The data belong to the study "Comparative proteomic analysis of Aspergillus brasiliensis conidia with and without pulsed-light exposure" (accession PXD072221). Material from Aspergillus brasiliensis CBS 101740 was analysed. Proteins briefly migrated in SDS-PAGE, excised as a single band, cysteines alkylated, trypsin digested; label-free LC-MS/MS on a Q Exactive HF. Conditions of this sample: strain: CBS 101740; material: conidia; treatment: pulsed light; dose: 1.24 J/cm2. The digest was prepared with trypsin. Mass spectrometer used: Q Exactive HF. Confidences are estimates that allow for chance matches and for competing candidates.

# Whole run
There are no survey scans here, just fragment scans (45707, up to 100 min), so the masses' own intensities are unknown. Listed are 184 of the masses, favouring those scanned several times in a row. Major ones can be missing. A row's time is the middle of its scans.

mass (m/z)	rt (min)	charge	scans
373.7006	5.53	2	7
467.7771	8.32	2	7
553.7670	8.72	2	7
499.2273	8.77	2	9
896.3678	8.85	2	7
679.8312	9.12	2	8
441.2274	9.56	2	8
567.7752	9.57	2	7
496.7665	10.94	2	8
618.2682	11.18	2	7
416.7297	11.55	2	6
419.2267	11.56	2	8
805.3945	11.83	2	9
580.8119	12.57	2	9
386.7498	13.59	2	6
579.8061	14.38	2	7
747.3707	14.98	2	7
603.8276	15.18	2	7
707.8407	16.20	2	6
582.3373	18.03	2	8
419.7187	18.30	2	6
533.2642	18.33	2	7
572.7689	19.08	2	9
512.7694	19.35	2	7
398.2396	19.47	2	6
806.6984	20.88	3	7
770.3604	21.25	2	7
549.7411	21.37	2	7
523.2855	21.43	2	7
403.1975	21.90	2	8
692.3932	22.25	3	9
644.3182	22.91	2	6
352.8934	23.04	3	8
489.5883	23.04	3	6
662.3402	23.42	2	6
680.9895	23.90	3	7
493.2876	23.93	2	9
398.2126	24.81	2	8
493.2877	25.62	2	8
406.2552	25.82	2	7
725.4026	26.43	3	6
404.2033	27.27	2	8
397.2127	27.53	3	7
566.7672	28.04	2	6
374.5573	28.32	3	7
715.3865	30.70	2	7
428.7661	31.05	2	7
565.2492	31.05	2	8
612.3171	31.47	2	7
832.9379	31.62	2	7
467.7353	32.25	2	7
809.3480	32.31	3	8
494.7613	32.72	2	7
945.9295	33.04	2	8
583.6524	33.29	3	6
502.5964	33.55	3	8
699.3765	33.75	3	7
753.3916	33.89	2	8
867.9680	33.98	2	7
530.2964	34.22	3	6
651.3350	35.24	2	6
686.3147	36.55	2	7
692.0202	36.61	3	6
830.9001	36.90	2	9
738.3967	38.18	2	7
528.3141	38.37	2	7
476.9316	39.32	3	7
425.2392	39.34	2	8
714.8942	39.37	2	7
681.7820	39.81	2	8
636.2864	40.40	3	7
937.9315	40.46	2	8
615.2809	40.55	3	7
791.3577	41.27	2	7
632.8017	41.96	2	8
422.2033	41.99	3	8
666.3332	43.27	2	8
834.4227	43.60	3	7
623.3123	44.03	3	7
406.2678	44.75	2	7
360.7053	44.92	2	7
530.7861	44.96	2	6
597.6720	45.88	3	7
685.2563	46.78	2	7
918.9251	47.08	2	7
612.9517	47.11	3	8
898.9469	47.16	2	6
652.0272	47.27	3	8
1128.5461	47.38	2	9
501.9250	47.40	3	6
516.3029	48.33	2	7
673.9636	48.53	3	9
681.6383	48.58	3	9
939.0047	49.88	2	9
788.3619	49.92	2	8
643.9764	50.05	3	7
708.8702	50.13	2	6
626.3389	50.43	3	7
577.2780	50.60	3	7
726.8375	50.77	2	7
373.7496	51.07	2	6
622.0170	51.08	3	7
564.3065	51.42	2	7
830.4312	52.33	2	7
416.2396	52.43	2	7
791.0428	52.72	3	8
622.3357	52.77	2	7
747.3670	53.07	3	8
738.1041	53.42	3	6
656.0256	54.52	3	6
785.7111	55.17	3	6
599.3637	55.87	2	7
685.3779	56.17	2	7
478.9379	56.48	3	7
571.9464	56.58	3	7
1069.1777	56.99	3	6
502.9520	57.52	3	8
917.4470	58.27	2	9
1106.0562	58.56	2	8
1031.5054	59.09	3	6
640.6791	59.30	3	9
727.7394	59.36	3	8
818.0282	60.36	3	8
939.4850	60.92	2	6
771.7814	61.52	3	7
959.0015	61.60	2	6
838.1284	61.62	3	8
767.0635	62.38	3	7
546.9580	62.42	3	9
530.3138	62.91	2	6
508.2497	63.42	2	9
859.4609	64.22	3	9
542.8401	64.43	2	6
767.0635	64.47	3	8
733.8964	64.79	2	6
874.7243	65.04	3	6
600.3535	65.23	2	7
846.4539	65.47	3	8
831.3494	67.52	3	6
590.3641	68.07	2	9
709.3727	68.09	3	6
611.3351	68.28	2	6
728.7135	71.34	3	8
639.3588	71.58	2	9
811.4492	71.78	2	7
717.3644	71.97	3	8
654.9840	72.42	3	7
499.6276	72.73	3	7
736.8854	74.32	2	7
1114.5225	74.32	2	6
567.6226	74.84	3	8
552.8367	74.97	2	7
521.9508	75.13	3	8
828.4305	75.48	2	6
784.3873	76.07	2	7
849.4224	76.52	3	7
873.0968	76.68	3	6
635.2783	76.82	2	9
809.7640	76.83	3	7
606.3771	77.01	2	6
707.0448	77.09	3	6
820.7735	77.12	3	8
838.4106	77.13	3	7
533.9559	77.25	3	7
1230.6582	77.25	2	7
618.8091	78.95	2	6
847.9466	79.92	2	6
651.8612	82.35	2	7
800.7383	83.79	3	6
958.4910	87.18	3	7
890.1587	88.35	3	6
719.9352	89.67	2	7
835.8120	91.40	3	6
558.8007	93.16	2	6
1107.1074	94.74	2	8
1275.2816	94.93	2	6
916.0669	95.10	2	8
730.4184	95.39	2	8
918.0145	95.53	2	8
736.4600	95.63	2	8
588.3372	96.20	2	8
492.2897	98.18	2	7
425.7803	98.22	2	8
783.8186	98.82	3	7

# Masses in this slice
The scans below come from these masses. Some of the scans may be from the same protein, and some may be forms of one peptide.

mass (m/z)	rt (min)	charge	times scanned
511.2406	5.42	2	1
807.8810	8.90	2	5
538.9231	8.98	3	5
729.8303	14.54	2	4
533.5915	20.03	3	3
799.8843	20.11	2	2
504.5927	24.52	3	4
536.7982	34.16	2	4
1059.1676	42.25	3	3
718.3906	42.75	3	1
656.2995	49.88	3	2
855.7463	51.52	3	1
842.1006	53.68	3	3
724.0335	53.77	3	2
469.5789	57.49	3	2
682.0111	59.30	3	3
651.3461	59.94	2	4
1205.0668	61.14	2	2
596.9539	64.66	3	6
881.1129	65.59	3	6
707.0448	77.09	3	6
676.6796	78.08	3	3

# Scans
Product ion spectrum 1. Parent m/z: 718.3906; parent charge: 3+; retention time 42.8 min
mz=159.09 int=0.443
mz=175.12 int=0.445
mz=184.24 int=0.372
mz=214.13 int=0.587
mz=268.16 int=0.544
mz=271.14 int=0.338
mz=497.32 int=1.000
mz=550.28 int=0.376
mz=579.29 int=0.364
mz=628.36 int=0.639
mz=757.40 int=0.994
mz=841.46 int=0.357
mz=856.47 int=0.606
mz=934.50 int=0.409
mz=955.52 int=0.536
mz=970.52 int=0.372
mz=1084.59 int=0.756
Peptide: ATIWAGKNQVEVVEMPKPR [0.99]
Protein: Alcohol dehydrogenase-like N-terminal domain-containing protein (ASPBRDRAFT_45633, A0A1L9UCB3)
Ions assigned:
159.09: imm(W)
175.12: y1
268.16: b3-H2O
497.32: y4
628.36: y5
757.40: y6
841.46: y15 2+
856.47: y7
934.50: y16 2+
955.52: y8
970.52: b9
1084.59: y9

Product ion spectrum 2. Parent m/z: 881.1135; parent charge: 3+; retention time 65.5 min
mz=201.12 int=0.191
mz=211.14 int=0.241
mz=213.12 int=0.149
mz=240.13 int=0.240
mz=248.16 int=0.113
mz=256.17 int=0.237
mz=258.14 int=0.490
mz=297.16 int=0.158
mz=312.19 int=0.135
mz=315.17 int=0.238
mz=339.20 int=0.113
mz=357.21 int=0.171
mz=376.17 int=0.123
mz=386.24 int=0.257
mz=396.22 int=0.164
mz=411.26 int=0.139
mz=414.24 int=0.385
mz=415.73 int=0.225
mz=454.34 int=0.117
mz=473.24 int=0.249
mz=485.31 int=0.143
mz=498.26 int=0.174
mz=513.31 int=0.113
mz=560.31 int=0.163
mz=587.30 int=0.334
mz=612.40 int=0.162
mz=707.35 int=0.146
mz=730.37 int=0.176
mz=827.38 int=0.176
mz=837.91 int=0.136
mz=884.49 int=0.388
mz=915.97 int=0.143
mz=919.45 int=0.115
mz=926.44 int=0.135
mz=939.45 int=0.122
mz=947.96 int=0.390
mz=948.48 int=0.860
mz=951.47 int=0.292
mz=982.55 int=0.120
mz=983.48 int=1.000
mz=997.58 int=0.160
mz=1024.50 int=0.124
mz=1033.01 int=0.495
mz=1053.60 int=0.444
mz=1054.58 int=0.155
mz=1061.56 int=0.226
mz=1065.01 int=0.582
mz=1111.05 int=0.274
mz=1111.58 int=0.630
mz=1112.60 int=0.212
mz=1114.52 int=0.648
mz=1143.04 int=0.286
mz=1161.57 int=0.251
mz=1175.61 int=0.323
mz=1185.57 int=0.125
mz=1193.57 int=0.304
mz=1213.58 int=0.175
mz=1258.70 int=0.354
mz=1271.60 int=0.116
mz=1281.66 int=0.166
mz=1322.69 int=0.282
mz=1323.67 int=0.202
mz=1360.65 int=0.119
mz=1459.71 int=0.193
Peptide: VGVTGVYAGYTNHFNIGALM[Oxidation]QTGVR [0.99]
Protein: Alcohol dehydrogenase-like N-terminal domain-containing protein (ASPBRDRAFT_45633, A0A1L9UCB3)
Ions assigned:
201.12: VT internal
240.13: GVT-H2O internal
256.17: b3
258.14: GVT internal
315.17: GVTG internal
339.20: b4-H2O
357.21: b4
386.24: a5
396.22: b5-H2O
414.24: b5
485.31: a6
513.31: b6
560.31: y5
707.35: y6
730.37: y13 2+
837.91: y15 2+
884.49: y9-CH4SO
915.97: y17-CH4SO 2+
919.45: y16 2+
939.45: y17-NH3 2+
947.96: y17 2+
948.48: y9
951.47: y18-CH4SO 2+
983.48: y18 2+
997.58: y10-CH4SO
1033.01: b20-NH3 2+
1061.56: y10
1065.01: y19 2+
1111.05: y21-CH4SO 2+
1114.52: y20 2+
1143.04: y21 2+
1161.57: y22-CH4SO 2+
1175.61: y11
1193.57: y22 2+
1271.60: y24 2+
1322.69: y12

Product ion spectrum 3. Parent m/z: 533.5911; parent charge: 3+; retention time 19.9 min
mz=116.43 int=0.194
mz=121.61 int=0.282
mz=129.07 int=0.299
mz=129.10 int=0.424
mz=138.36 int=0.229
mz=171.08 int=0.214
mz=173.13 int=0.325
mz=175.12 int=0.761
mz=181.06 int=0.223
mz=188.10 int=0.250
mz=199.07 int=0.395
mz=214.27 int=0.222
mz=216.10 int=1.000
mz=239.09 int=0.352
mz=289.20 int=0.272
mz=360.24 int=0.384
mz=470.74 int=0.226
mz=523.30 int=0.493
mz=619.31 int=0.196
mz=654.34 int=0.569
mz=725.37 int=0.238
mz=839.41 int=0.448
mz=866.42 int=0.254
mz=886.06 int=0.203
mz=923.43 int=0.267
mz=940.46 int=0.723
Peptide: TNENTVTNAMYGKR [0.99]
Protein: Alcohol dehydrogenase-like N-terminal domain-containing protein (ASPBRDRAFT_45633, A0A1L9UCB3)
Ions assigned:
175.12: y1
188.10: a2
199.07: b2-NH3
216.10: b2
360.24: y3
470.74: y8 2+
523.30: y4
654.34: y5
725.37: y6
839.41: y7
923.43: y8-NH3
940.46: y8

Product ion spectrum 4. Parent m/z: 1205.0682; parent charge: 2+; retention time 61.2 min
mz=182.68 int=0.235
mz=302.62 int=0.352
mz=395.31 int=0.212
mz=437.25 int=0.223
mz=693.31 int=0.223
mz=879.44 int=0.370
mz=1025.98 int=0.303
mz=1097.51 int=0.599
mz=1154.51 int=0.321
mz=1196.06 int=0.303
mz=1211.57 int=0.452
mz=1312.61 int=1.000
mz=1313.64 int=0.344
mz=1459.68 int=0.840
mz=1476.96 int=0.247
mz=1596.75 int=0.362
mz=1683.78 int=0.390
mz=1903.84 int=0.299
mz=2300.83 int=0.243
Peptide: TSGIFGYSHFTGGFAGGQAEYVR [0.90]
Protein: Alcohol dehydrogenase-like N-terminal domain-containing protein (ASPBRDRAFT_45633, A0A1L9UCB3)
Ions assigned:
437.25: y3
879.44: y8
1025.98: y19 2+
1097.51: b10
1196.06: precursor-H2O 2+
1211.57: y12
1312.61: b13
1459.68: b14
1596.75: y15
1683.78: y16
1903.84: y18

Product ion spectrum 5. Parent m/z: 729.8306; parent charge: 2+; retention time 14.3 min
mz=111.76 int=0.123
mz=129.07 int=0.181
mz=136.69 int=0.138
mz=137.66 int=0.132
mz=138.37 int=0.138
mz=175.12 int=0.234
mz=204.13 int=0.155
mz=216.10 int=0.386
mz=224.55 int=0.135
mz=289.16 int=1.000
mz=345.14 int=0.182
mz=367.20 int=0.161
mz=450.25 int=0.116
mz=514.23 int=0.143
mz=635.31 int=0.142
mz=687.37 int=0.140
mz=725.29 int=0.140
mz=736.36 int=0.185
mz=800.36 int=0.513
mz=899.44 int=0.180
Compared with scan 3, this peptide measures about 140.10 Da lighter. Shared peaks include scan 3's b2. Moved by the same mass: that scan's y5 to 514.23 (y4 here), y8 to 800.36 (y7 here).
Peptide: TNENTVTNAM[Oxidation]YGK [0.99]
Protein: Alcohol dehydrogenase-like N-terminal domain-containing protein (ASPBRDRAFT_45633, A0A1L9UCB3)
Ions assigned:
204.13: y2
216.10: b2
345.14: b3
367.20: y3
514.23: y4
635.31: y6-CH4SO
736.36: y7-CH4SO
800.36: y7

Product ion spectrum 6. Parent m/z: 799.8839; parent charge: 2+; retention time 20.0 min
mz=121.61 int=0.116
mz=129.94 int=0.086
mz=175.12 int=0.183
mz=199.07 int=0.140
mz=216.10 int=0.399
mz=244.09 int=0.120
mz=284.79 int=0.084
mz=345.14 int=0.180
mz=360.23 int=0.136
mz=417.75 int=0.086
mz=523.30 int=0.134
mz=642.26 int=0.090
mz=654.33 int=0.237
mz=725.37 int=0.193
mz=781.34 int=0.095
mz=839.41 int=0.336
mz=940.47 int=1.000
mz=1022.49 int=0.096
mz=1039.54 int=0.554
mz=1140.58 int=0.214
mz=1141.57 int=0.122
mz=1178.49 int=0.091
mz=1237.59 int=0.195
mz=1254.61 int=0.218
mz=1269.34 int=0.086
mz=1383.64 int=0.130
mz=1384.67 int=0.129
Same neutral mass as scan 3, at another charge and at about the same time. Recurring here: scan 3's b2, y1, y3, y4, y5, y6, y7 and y8.
Peptide: TNENTVTNAMYGKR [0.99]
Protein: Alcohol dehydrogenase-like N-terminal domain-containing protein (ASPBRDRAFT_45633, A0A1L9UCB3)
Ions assigned:
175.12: y1
199.07: b2-NH3
216.10: b2
244.09: NE internal
345.14: b3
360.23: y3
523.30: y4
642.26: b6-NH3
654.33: y5
725.37: y6
839.41: y7
940.47: y8
1022.49: y9-NH3
1039.54: y9
1140.58: y10
1237.59: y11-NH3
1254.61: y11
1383.64: y12

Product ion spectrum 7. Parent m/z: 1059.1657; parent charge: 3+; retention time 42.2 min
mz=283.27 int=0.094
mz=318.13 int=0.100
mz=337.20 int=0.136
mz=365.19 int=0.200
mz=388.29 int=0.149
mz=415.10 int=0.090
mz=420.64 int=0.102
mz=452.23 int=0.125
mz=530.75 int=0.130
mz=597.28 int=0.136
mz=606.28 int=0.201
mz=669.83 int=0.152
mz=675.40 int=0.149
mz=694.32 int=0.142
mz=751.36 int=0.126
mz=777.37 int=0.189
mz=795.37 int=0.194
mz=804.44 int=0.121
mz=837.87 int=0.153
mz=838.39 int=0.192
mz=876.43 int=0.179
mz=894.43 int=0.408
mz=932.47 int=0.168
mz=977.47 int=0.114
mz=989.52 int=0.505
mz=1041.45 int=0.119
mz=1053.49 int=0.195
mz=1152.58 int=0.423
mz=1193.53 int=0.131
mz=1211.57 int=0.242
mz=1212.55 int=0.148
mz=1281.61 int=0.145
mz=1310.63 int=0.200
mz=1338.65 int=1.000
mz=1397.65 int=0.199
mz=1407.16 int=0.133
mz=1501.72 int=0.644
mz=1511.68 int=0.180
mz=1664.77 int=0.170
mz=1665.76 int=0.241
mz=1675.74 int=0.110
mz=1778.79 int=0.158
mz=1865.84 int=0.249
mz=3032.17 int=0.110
Peptide: AVGHSGNATVTTDVSNYYGEYGQETGEKIK [0.99]
Protein: Alcohol dehydrogenase-like N-terminal domain-containing protein (ASPBRDRAFT_45633, A0A1L9UCB3)
Ions assigned:
318.13: TTD internal
337.20: a4
365.19: b4
388.29: y3
452.23: b5
597.28: b13-H2O 2+
606.28: b13 2+
669.83: y12 2+
675.40: y6
694.32: b8
751.36: y13 2+
777.37: b9-H2O
795.37: b9
804.44: y7
837.87: b17 2+
876.43: b10-H2O
894.43: b10
977.47: b11-H2O
989.52: y9
1053.49: precursor-NH3 3+
1152.58: y10
1193.53: b13-H2O
1211.57: b13
1281.61: y11
1310.63: b14
1338.65: y12
1397.65: b15
1501.72: y13
1511.68: b16
1664.77: y14
1778.79: y15
1865.84: y16

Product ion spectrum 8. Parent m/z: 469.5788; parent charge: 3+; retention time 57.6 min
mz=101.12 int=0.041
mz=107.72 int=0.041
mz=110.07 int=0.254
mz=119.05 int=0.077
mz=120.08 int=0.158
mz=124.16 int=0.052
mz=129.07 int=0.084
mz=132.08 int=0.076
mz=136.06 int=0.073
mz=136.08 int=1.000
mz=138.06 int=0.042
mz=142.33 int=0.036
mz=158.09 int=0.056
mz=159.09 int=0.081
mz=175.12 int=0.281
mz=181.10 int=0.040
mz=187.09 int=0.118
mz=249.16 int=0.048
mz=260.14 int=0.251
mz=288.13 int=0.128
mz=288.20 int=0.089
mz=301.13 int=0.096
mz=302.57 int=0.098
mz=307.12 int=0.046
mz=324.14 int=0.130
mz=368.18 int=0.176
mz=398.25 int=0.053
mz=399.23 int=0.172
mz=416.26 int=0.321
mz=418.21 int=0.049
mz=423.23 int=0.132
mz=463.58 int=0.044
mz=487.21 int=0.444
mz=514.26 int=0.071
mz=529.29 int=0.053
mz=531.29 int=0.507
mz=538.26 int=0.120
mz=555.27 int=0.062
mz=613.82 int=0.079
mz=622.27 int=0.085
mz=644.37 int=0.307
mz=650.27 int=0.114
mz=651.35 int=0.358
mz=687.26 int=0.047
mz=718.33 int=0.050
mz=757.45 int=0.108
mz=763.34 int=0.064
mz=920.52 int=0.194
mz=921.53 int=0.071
Peptide: YWHYLLDQIR [0.99]
Protein: Alcohol dehydrogenase-like N-terminal domain-containing protein (ASPBRDRAFT_45633, A0A1L9UCB3)
Ions assigned:
110.07: imm(H)
136.08: imm(Y)
158.09: y1-NH3
159.09: imm(W)
175.12: y1
288.20: y2
301.13: HY internal
324.14: WH internal
398.25: y3-H2O
399.23: y3-NH3
416.26: y3
487.21: b3
514.26: y4-NH3
529.29: y8 2+
531.29: y4
613.82: y9-NH3 2+
644.37: y5
650.27: b4
757.45: y6
920.52: y7

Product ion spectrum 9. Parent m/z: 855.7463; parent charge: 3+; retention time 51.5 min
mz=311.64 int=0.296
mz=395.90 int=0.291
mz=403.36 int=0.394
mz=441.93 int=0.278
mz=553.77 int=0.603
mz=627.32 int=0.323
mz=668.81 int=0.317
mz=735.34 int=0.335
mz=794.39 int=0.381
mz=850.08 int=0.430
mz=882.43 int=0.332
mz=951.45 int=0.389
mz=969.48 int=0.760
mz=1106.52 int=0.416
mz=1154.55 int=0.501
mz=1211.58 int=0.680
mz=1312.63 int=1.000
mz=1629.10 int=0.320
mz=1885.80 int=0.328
Peptide: RTSGIFGYSHFTGGFAGGQAEYVR [0.90]
Protein: Alcohol dehydrogenase-like N-terminal domain-containing protein (ASPBRDRAFT_45633, A0A1L9UCB3)
Ions assigned:
553.77: b10 2+
668.81: b12-H2O 2+
850.08: precursor-NH3 3+
882.43: b8
951.45: b9-H2O
969.48: b9
1106.52: b10
1154.55: y11
1211.58: y12
1312.63: y13

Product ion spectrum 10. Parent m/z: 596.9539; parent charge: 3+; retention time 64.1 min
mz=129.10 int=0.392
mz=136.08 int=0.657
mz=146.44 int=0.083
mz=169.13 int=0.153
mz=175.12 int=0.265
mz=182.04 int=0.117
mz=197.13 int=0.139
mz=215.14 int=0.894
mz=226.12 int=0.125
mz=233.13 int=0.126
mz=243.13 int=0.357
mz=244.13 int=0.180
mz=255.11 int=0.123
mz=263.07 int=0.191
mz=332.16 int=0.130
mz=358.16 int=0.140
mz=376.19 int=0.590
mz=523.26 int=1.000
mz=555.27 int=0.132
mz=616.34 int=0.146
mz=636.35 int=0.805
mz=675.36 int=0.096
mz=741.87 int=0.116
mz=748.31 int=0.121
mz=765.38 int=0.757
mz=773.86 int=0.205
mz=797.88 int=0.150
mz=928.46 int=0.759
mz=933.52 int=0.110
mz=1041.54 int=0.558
Peptide: LEDM[Oxidation]DKLYELFSNR [0.99]
Protein: Alcohol dehydrogenase-like N-terminal domain-containing protein (ASPBRDRAFT_45633, A0A1L9UCB3)
Ions assigned:
136.08: imm(Y)
175.12: y1
215.14: a2
243.13: b2
244.13: DK internal
263.07: DM[Oxidation] internal
358.16: b3
376.19: y3
523.26: y4
636.35: y5
748.31: b6
765.38: y6
773.86: y12 2+
928.46: y7
1041.54: y8

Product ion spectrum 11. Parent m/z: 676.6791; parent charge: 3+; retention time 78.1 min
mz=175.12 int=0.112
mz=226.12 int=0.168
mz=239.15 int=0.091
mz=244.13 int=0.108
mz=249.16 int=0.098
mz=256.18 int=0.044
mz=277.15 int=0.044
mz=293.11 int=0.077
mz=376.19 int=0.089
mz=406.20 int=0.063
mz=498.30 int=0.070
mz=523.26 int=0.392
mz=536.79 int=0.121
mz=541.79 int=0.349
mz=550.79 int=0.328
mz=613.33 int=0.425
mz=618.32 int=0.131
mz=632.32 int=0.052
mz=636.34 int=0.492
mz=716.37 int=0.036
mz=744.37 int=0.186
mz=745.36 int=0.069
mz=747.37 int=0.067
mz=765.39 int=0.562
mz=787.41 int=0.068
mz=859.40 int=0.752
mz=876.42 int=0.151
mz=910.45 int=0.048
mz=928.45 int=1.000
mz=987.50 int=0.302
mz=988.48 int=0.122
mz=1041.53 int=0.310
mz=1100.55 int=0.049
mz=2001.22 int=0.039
Against scan 10, this peptide measures about 239.18 Da heavier. Shared peaks include that scan's y1, y3, y4, y5, y6, y7 and y8. Moved by the same mass: scan 10's b6 to 987.50 (b8 here).
Peptide: VRLEDMDKLYELFSNR [0.99]
Protein: Alcohol dehydrogenase-like N-terminal domain-containing protein (ASPBRDRAFT_45633, A0A1L9UCB3)
Ions assigned:
175.12: y1
239.15: b2-NH3
244.13: DK internal
249.16: LY-CO internal
256.18: b2
277.15: LY internal
293.11: YE internal
376.19: y3
406.20: LYE internal
498.30: b4
523.26: y4
541.79: b9-H2O 2+
550.79: b9 2+
613.33: b5
632.32: b10 2+
636.34: y5
716.37: a6
744.37: b6
747.37: y6-H2O
765.39: y6
859.40: b7
910.45: y7-H2O
928.45: y7
987.50: b8
1041.53: y8

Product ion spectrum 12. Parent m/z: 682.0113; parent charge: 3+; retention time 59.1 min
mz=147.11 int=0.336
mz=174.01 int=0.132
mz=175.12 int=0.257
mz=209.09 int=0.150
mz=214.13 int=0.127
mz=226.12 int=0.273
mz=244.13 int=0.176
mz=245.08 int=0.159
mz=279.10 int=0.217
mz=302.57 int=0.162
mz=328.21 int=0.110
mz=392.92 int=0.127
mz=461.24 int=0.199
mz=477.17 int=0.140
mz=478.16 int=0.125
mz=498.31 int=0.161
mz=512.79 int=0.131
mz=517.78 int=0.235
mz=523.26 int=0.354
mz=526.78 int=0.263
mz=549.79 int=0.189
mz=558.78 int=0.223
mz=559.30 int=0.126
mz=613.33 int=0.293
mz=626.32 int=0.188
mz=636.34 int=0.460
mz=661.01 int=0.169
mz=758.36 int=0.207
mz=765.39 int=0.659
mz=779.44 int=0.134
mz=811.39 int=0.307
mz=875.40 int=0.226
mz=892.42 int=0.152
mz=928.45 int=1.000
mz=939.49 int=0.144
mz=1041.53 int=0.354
Compared with scan 11, this peptide measures about 16.00 Da heavier. Shared peaks include that scan's b4, b5, y1, y4, y5, y6, y7 and y8. Moved by the same mass, divided by the ion's charge: that scan's b7 to 875.40, b9 2+ to 558.78.
Peptide: VRLEDM[Oxidation]DKLYELFSNR [0.99]
Protein: Alcohol dehydrogenase-like N-terminal domain-containing protein (ASPBRDRAFT_45633, A0A1L9UCB3)
Ions assigned:
175.12: y1
244.13: DK internal
245.08: ED internal
498.31: b4
523.26: y4
549.79: b9-H2O 2+
558.78: b9 2+
613.33: b5
636.34: y5
765.39: y6
811.39: b7-CH4SO
875.40: b7
928.45: y7
1041.53: y8

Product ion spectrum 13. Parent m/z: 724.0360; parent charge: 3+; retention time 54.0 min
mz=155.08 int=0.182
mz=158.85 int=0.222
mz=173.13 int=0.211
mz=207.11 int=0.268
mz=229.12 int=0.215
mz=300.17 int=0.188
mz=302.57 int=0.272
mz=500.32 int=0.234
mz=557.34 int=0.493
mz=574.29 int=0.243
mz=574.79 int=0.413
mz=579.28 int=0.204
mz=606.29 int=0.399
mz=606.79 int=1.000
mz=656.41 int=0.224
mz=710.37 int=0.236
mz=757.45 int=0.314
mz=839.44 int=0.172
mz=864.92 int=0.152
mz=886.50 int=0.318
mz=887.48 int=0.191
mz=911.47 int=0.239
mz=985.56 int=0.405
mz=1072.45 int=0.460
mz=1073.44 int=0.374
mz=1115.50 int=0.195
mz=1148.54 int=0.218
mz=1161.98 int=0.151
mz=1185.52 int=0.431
Peptide: GDVLGHEFC[Carbamidomethyl]GIVETVGPGAKK [0.90]
Protein: Alcohol dehydrogenase-like N-terminal domain-containing protein (ASPBRDRAFT_45633, A0A1L9UCB3)
Ions assigned:
500.32: y5
557.34: y6
579.28: b6
656.41: y7
757.45: y8
886.50: y9
985.56: y10
1072.45: b10
1185.52: b11

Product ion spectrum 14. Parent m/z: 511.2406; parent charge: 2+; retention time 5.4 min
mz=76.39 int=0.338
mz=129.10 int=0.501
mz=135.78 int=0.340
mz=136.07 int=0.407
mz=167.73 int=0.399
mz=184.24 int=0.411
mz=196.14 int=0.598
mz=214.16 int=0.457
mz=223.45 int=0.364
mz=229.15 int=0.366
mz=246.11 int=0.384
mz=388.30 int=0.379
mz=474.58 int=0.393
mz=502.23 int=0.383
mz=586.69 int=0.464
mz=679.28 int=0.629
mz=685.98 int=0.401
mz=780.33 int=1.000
Peptide: QLTSQC[Carbamidomethyl]ER [0.90]
Protein: Alcohol dehydrogenase-like N-terminal domain-containing protein (ASPBRDRAFT_45633, A0A1L9UCB3)
Ions assigned:
214.16: a2
502.23: precursor-H2O 2+
679.28: y5
780.33: y6

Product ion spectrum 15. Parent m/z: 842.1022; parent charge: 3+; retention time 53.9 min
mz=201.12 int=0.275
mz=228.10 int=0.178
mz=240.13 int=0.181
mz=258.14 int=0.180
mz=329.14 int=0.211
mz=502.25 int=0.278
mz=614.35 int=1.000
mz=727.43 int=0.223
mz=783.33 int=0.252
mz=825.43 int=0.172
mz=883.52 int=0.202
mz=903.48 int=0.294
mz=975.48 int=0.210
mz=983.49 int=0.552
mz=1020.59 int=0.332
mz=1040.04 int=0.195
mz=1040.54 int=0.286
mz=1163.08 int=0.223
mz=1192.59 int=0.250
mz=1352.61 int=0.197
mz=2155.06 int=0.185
Peptide: VTGSTIC[Carbamidomethyl]GSDLHLYHGVIPQLEK [0.90]
Protein: Alcohol dehydrogenase-like N-terminal domain-containing protein (ASPBRDRAFT_45633, A0A1L9UCB3)
Ions assigned:
201.12: b2
240.13: b3-H2O
258.14: b3
614.35: y5
727.43: y6
883.52: y8
903.48: y16 2+
983.49: y17 2+
1020.59: y9
1040.04: y18 2+
1040.54: y18 2+ M+1

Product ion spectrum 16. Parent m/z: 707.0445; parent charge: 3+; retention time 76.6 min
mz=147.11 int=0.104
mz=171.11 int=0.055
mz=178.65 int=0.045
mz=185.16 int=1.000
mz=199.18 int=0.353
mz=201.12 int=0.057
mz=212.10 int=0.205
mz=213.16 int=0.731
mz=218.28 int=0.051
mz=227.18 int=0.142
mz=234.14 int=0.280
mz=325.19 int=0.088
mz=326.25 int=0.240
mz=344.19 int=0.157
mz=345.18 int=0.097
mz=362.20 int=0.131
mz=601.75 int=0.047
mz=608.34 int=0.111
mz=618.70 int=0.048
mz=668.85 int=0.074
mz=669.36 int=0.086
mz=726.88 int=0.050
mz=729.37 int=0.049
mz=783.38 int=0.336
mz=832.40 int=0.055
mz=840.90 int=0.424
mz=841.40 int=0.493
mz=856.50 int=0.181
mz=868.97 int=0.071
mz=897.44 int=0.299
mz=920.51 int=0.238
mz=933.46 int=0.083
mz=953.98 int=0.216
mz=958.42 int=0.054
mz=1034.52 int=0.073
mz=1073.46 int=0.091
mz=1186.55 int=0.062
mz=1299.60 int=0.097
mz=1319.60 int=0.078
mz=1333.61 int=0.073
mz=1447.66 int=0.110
Peptide: VILIDGGDSAWRLDFVQSK [0.99]
Protein: Alcohol dehydrogenase-like N-terminal domain-containing protein (ASPBRDRAFT_45633, A0A1L9UCB3)
Ions assigned:
147.11: y1
185.16: a2
199.18: IL-CO internal
213.16: b2
227.18: IL internal
234.14: y2
326.25: b3
344.19: y3-H2O
345.18: y3-NH3
362.20: y3
608.34: y5
668.85: y11 2+
669.36: y11 2+ M+1
783.38: y14 2+
840.90: y15 2+
841.40: y15 2+ M+1
897.44: y16 2+
953.98: y17 2+

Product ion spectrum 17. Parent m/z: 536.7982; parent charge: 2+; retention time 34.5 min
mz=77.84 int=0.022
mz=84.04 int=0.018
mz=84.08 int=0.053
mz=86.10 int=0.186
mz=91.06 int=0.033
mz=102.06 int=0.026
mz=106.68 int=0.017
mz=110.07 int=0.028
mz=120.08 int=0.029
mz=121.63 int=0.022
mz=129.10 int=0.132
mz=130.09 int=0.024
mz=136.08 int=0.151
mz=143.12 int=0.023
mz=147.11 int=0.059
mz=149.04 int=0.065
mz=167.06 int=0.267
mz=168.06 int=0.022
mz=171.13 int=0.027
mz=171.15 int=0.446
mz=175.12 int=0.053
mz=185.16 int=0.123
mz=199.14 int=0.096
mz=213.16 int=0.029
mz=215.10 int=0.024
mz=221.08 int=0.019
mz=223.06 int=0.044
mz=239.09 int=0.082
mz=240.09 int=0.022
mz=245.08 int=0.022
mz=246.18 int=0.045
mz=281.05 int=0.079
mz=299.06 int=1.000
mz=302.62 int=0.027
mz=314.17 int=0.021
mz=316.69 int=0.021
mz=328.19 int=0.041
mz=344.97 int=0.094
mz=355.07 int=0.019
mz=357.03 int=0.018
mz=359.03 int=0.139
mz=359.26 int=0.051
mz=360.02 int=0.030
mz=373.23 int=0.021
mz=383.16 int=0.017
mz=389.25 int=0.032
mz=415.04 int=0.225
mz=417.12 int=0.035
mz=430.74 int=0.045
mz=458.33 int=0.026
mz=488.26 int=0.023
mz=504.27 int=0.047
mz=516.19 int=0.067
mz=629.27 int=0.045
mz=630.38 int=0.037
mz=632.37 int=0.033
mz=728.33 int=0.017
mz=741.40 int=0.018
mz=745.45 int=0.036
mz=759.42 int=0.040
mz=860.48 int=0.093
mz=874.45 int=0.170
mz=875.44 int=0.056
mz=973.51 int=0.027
Peptide: VVDEGDVLVK [0.99]
Protein: Alcohol dehydrogenase-like N-terminal domain-containing protein (ASPBRDRAFT_45633, A0A1L9UCB3)
Ions assigned:
84.04: imm(E-H2O)
84.08: imm(K-NH3)
86.10: imm(L/I)
102.06: imm(E)
129.10: y1-H2O
130.09: y1-NH3
147.11: y1
171.15: a2
199.14: b2
246.18: y2
314.17: b3
328.19: DVL internal
359.26: y3
417.12: DEGD internal
458.33: y4
630.38: y6
741.40: y7-H2O
759.42: y7
874.45: y8
973.51: y9

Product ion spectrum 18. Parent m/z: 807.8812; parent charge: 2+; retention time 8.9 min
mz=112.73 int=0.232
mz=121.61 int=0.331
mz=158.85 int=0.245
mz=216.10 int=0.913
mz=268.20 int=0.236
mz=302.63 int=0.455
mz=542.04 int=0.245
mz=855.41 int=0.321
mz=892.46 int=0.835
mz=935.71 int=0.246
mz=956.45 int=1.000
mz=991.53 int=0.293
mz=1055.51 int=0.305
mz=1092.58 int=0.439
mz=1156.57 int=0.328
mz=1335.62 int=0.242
Relative to scan 6, the neutral mass is about 15.99 Da heavier. Recurring here: that scan's b2. Moved by the same mass: scan 6's y7 to 855.41, y8 to 956.45, y9 to 1055.51, y10 to 1156.57.
Peptide: TNENTVTNAM[Oxidation]YGKR [0.90]
Protein: Alcohol dehydrogenase-like N-terminal domain-containing protein (ASPBRDRAFT_45633, A0A1L9UCB3)
Ions assigned:
216.10: b2
855.41: y7
892.46: y8-CH4SO
956.45: y8
991.53: y9-CH4SO
1055.51: y9
1092.58: y10-CH4SO
1156.57: y10

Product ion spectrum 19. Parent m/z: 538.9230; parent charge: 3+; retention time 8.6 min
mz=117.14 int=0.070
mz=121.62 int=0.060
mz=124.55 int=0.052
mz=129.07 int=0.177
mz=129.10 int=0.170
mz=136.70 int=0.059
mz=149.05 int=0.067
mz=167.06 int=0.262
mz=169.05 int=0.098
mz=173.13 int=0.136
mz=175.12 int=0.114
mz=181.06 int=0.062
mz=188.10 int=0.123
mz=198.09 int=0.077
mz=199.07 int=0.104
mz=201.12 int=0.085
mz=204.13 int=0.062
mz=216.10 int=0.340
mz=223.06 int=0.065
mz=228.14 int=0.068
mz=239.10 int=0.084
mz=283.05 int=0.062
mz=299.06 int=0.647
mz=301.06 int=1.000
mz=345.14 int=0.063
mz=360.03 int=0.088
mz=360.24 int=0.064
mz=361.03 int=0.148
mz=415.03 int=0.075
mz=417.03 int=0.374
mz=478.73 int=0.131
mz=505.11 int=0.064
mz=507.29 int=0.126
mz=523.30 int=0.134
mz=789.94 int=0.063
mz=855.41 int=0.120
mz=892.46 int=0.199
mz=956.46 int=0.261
The same neutral mass as scan 18, at another charge and at about the same time. Shared peaks include that scan's b2, y7 and y8.
Peptide: TNENTVTNAM[Oxidation]YGKR [0.99]
Protein: Alcohol dehydrogenase-like N-terminal domain-containing protein (ASPBRDRAFT_45633, A0A1L9UCB3)
Ions assigned:
175.12: y1
188.10: a2
198.09: b2-H2O
199.07: b2-NH3
216.10: b2
345.14: b3
360.24: y3
478.73: y8 2+
523.30: y4
855.41: y7
892.46: y8-CH4SO
956.46: y8

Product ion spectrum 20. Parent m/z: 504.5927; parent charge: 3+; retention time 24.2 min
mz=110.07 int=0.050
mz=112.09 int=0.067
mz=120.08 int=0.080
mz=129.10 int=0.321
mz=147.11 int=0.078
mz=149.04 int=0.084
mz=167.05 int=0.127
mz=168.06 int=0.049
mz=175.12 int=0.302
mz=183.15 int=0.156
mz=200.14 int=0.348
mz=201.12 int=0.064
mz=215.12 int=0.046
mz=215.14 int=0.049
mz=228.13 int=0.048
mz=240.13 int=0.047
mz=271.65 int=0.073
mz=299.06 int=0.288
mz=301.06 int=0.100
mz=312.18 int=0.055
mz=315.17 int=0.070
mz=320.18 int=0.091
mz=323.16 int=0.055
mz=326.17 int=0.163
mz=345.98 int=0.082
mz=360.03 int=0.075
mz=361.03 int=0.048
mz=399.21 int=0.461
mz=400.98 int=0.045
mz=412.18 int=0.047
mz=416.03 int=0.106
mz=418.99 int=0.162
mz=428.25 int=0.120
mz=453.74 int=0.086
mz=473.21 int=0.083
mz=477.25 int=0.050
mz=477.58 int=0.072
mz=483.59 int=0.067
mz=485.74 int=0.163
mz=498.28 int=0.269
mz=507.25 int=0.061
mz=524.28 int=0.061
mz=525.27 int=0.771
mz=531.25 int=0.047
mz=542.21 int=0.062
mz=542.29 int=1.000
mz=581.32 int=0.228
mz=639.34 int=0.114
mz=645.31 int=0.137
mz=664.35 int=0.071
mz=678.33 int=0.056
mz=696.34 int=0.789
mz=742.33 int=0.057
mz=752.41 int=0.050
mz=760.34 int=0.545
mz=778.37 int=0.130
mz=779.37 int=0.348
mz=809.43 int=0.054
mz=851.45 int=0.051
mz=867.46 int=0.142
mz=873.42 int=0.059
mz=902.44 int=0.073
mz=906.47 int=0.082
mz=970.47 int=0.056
Peptide: KGEINPLDM[Oxidation]VSHR [0.99]
Protein: Alcohol dehydrogenase-like N-terminal domain-containing protein (ASPBRDRAFT_45633, A0A1L9UCB3)
Ions assigned:
110.07: imm(H)
112.09: imm(R-NH3)
175.12: y1
200.14: IN-CO internal
228.13: IN internal
271.65: b5 2+
312.18: y2
315.17: b3
320.18: b6 2+
323.16: y5 2+
326.17: PLD internal
399.21: y3
428.25: b4
453.74: y8-CH4SO 2+
473.21: PLDM[Oxidation] internal
485.74: y8 2+
498.28: y4
524.28: b5-H2O
525.27: b5-NH3
542.29: b5
581.32: y5-CH4SO
639.34: b6
645.31: y5
696.34: y6-CH4SO
742.33: y6-H2O
760.34: y6
809.43: y7-CH4SO
867.46: b8
873.42: y7
906.47: y8-CH4SO
970.47: y8

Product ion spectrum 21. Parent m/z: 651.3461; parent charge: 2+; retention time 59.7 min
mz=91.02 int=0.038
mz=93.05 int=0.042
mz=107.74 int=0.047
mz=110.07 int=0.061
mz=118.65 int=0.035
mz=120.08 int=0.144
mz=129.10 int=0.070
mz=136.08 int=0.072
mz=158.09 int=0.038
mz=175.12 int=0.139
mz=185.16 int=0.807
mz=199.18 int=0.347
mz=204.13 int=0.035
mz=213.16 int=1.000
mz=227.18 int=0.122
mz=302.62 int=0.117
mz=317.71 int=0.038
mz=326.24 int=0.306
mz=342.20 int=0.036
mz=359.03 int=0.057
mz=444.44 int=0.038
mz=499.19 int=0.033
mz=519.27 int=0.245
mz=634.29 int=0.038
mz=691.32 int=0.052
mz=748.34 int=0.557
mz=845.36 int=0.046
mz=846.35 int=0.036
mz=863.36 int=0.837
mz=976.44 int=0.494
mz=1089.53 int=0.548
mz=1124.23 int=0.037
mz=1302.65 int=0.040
Peptide: VILIDGGDSAWR [0.99]
Protein: Alcohol dehydrogenase-like N-terminal domain-containing protein (ASPBRDRAFT_45633, A0A1L9UCB3)
Ions assigned:
158.09: y1-NH3
175.12: y1
185.16: a2
199.18: IL-CO internal
213.16: b2
227.18: IL internal
326.24: b3
342.20: LID internal
519.27: y4
634.29: y5
691.32: y6
748.34: y7
845.36: y8-H2O
846.35: y8-NH3
863.36: y8
976.44: y9
1089.53: y10

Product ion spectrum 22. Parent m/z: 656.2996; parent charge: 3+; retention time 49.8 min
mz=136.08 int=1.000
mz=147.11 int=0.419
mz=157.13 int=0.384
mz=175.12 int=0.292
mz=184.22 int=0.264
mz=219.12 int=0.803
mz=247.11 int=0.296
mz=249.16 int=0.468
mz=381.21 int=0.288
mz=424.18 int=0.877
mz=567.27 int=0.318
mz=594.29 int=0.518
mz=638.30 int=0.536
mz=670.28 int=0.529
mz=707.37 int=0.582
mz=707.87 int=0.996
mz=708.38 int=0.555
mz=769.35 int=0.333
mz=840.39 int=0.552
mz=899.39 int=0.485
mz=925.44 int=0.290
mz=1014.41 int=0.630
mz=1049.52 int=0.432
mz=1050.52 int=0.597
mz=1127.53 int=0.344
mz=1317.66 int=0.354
Peptide: M[Oxidation]VPGGPDVALDC[Carbamidomethyl]TAGEYAK [0.99]
Protein: Alcohol dehydrogenase-like N-terminal domain-containing protein (ASPBRDRAFT_45633, A0A1L9UCB3)
Ions assigned:
136.08: imm(Y)
147.11: y1
219.12: a2
247.11: b2
381.21: y3
424.18: PGGPD internal
567.27: y5
638.30: y6
670.28: b7
769.35: b8
840.39: b9
899.39: y8
1014.41: y9

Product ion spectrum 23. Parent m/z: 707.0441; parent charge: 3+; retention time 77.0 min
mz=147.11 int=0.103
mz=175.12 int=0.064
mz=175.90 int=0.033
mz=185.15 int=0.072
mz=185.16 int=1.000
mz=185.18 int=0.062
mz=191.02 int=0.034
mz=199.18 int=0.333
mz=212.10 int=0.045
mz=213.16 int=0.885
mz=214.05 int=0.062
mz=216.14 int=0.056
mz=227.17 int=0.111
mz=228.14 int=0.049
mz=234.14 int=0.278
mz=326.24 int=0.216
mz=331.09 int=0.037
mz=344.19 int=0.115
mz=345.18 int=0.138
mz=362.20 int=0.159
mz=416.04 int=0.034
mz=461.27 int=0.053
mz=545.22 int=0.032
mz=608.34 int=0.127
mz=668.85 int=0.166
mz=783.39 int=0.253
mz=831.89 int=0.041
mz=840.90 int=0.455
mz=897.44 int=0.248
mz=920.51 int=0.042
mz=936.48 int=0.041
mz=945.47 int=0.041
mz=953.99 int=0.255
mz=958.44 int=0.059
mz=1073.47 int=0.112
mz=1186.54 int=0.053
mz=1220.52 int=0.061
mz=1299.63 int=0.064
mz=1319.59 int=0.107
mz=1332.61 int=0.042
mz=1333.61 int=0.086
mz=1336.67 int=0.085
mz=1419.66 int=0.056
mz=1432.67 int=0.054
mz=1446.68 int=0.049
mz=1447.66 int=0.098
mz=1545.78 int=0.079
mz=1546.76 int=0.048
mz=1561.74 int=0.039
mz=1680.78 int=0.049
The same precursor as scan 16 and at about the same time. The peaks in common include that scan's y2, y3, y5, y11 2+, y14 2+, y15 2+, y16 2+ and y17 2+.
Peptide: VILIDGGDSAWRLDFVQSK [0.99]
Protein: Alcohol dehydrogenase-like N-terminal domain-containing protein (ASPBRDRAFT_45633, A0A1L9UCB3)
Ions assigned:
147.11: y1
185.16: a2
199.18: IL-CO internal
213.16: b2
216.14: y2-H2O
227.17: IL internal
234.14: y2
326.24: b3
344.19: y3-H2O
345.18: y3-NH3
362.20: y3
461.27: y4
608.34: y5
668.85: y11 2+
783.39: y14 2+
831.89: y15-H2O 2+
840.90: y15 2+
897.44: y16 2+
945.47: y17-NH3 2+
953.99: y17 2+
1680.78: y15

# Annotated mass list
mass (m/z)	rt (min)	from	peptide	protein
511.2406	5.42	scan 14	QLTSQC[Carbamidomethyl]ER	Alcohol dehydrogenase-like N-terminal domain-containing protein (A0A1L9UCB3)
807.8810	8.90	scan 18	TNENTVTNAM[Oxidation]YGKR	Alcohol dehydrogenase-like N-terminal domain-containing protein (A0A1L9UCB3)
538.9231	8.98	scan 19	TNENTVTNAM[Oxidation]YGKR	Alcohol dehydrogenase-like N-terminal domain-containing protein (A0A1L9UCB3)
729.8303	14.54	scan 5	TNENTVTNAM[Oxidation]YGK	Alcohol dehydrogenase-like N-terminal domain-containing protein (A0A1L9UCB3)
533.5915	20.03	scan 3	TNENTVTNAMYGKR	Alcohol dehydrogenase-like N-terminal domain-containing protein (A0A1L9UCB3)
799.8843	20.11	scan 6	TNENTVTNAMYGKR	Alcohol dehydrogenase-like N-terminal domain-containing protein (A0A1L9UCB3)
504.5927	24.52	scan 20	KGEINPLDM[Oxidation]VSHR	Alcohol dehydrogenase-like N-terminal domain-containing protein (A0A1L9UCB3)
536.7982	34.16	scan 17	VVDEGDVLVK	Alcohol dehydrogenase-like N-terminal domain-containing protein (A0A1L9UCB3)
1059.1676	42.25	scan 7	AVGHSGNATVTTDVSNYYGEYGQETGEKIK	Alcohol dehydrogenase-like N-terminal domain-containing protein (A0A1L9UCB3)
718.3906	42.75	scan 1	ATIWAGKNQVEVVEMPKPR	Alcohol dehydrogenase-like N-terminal domain-containing protein (A0A1L9UCB3)
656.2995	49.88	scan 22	M[Oxidation]VPGGPDVALDC[Carbamidomethyl]TAGEYAK	Alcohol dehydrogenase-like N-terminal domain-containing protein (A0A1L9UCB3)
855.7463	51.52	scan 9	RTSGIFGYSHFTGGFAGGQAEYVR	Alcohol dehydrogenase-like N-terminal domain-containing protein (A0A1L9UCB3)
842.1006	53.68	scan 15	VTGSTIC[Carbamidomethyl]GSDLHLYHGVIPQLEK	Alcohol dehydrogenase-like N-terminal domain-containing protein (A0A1L9UCB3)
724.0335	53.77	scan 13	GDVLGHEFC[Carbamidomethyl]GIVETVGPGAKK	Alcohol dehydrogenase-like N-terminal domain-containing protein (A0A1L9UCB3)
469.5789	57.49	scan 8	YWHYLLDQIR	Alcohol dehydrogenase-like N-terminal domain-containing protein (A0A1L9UCB3)
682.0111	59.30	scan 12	VRLEDM[Oxidation]DKLYELFSNR	Alcohol dehydrogenase-like N-terminal domain-containing protein (A0A1L9UCB3)
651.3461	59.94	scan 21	VILIDGGDSAWR	Alcohol dehydrogenase-like N-terminal domain-containing protein (A0A1L9UCB3)
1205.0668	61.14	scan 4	TSGIFGYSHFTGGFAGGQAEYVR	Alcohol dehydrogenase-like N-terminal domain-containing protein (A0A1L9UCB3)
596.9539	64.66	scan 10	LEDM[Oxidation]DKLYELFSNR	Alcohol dehydrogenase-like N-terminal domain-containing protein (A0A1L9UCB3)
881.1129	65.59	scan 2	VGVTGVYAGYTNHFNIGALM[Oxidation]QTGVR	Alcohol dehydrogenase-like N-terminal domain-containing protein (A0A1L9UCB3)
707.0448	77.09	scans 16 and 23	VILIDGGDSAWRLDFVQSK	Alcohol dehydrogenase-like N-terminal domain-containing protein (A0A1L9UCB3)
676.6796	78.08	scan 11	VRLEDMDKLYELFSNR	Alcohol dehydrogenase-like N-terminal domain-containing protein (A0A1L9UCB3)

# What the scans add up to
- Scans 1, 2, 3, 4, 5, 6, 7, 8, 9, 10, 11, 12, 13, 14, 15, 16, 17, 18, 19, 20, 21, 22 and 23: 18 peptides of Alcohol dehydrogenase-like N-terminal domain-containing protein (ASPBRDRAFT_45633, A0A1L9UCB3). These scans cover residues 13-115, 139-183, 252-270, 295-313, 346-370 and 382-420 of its 447 residues.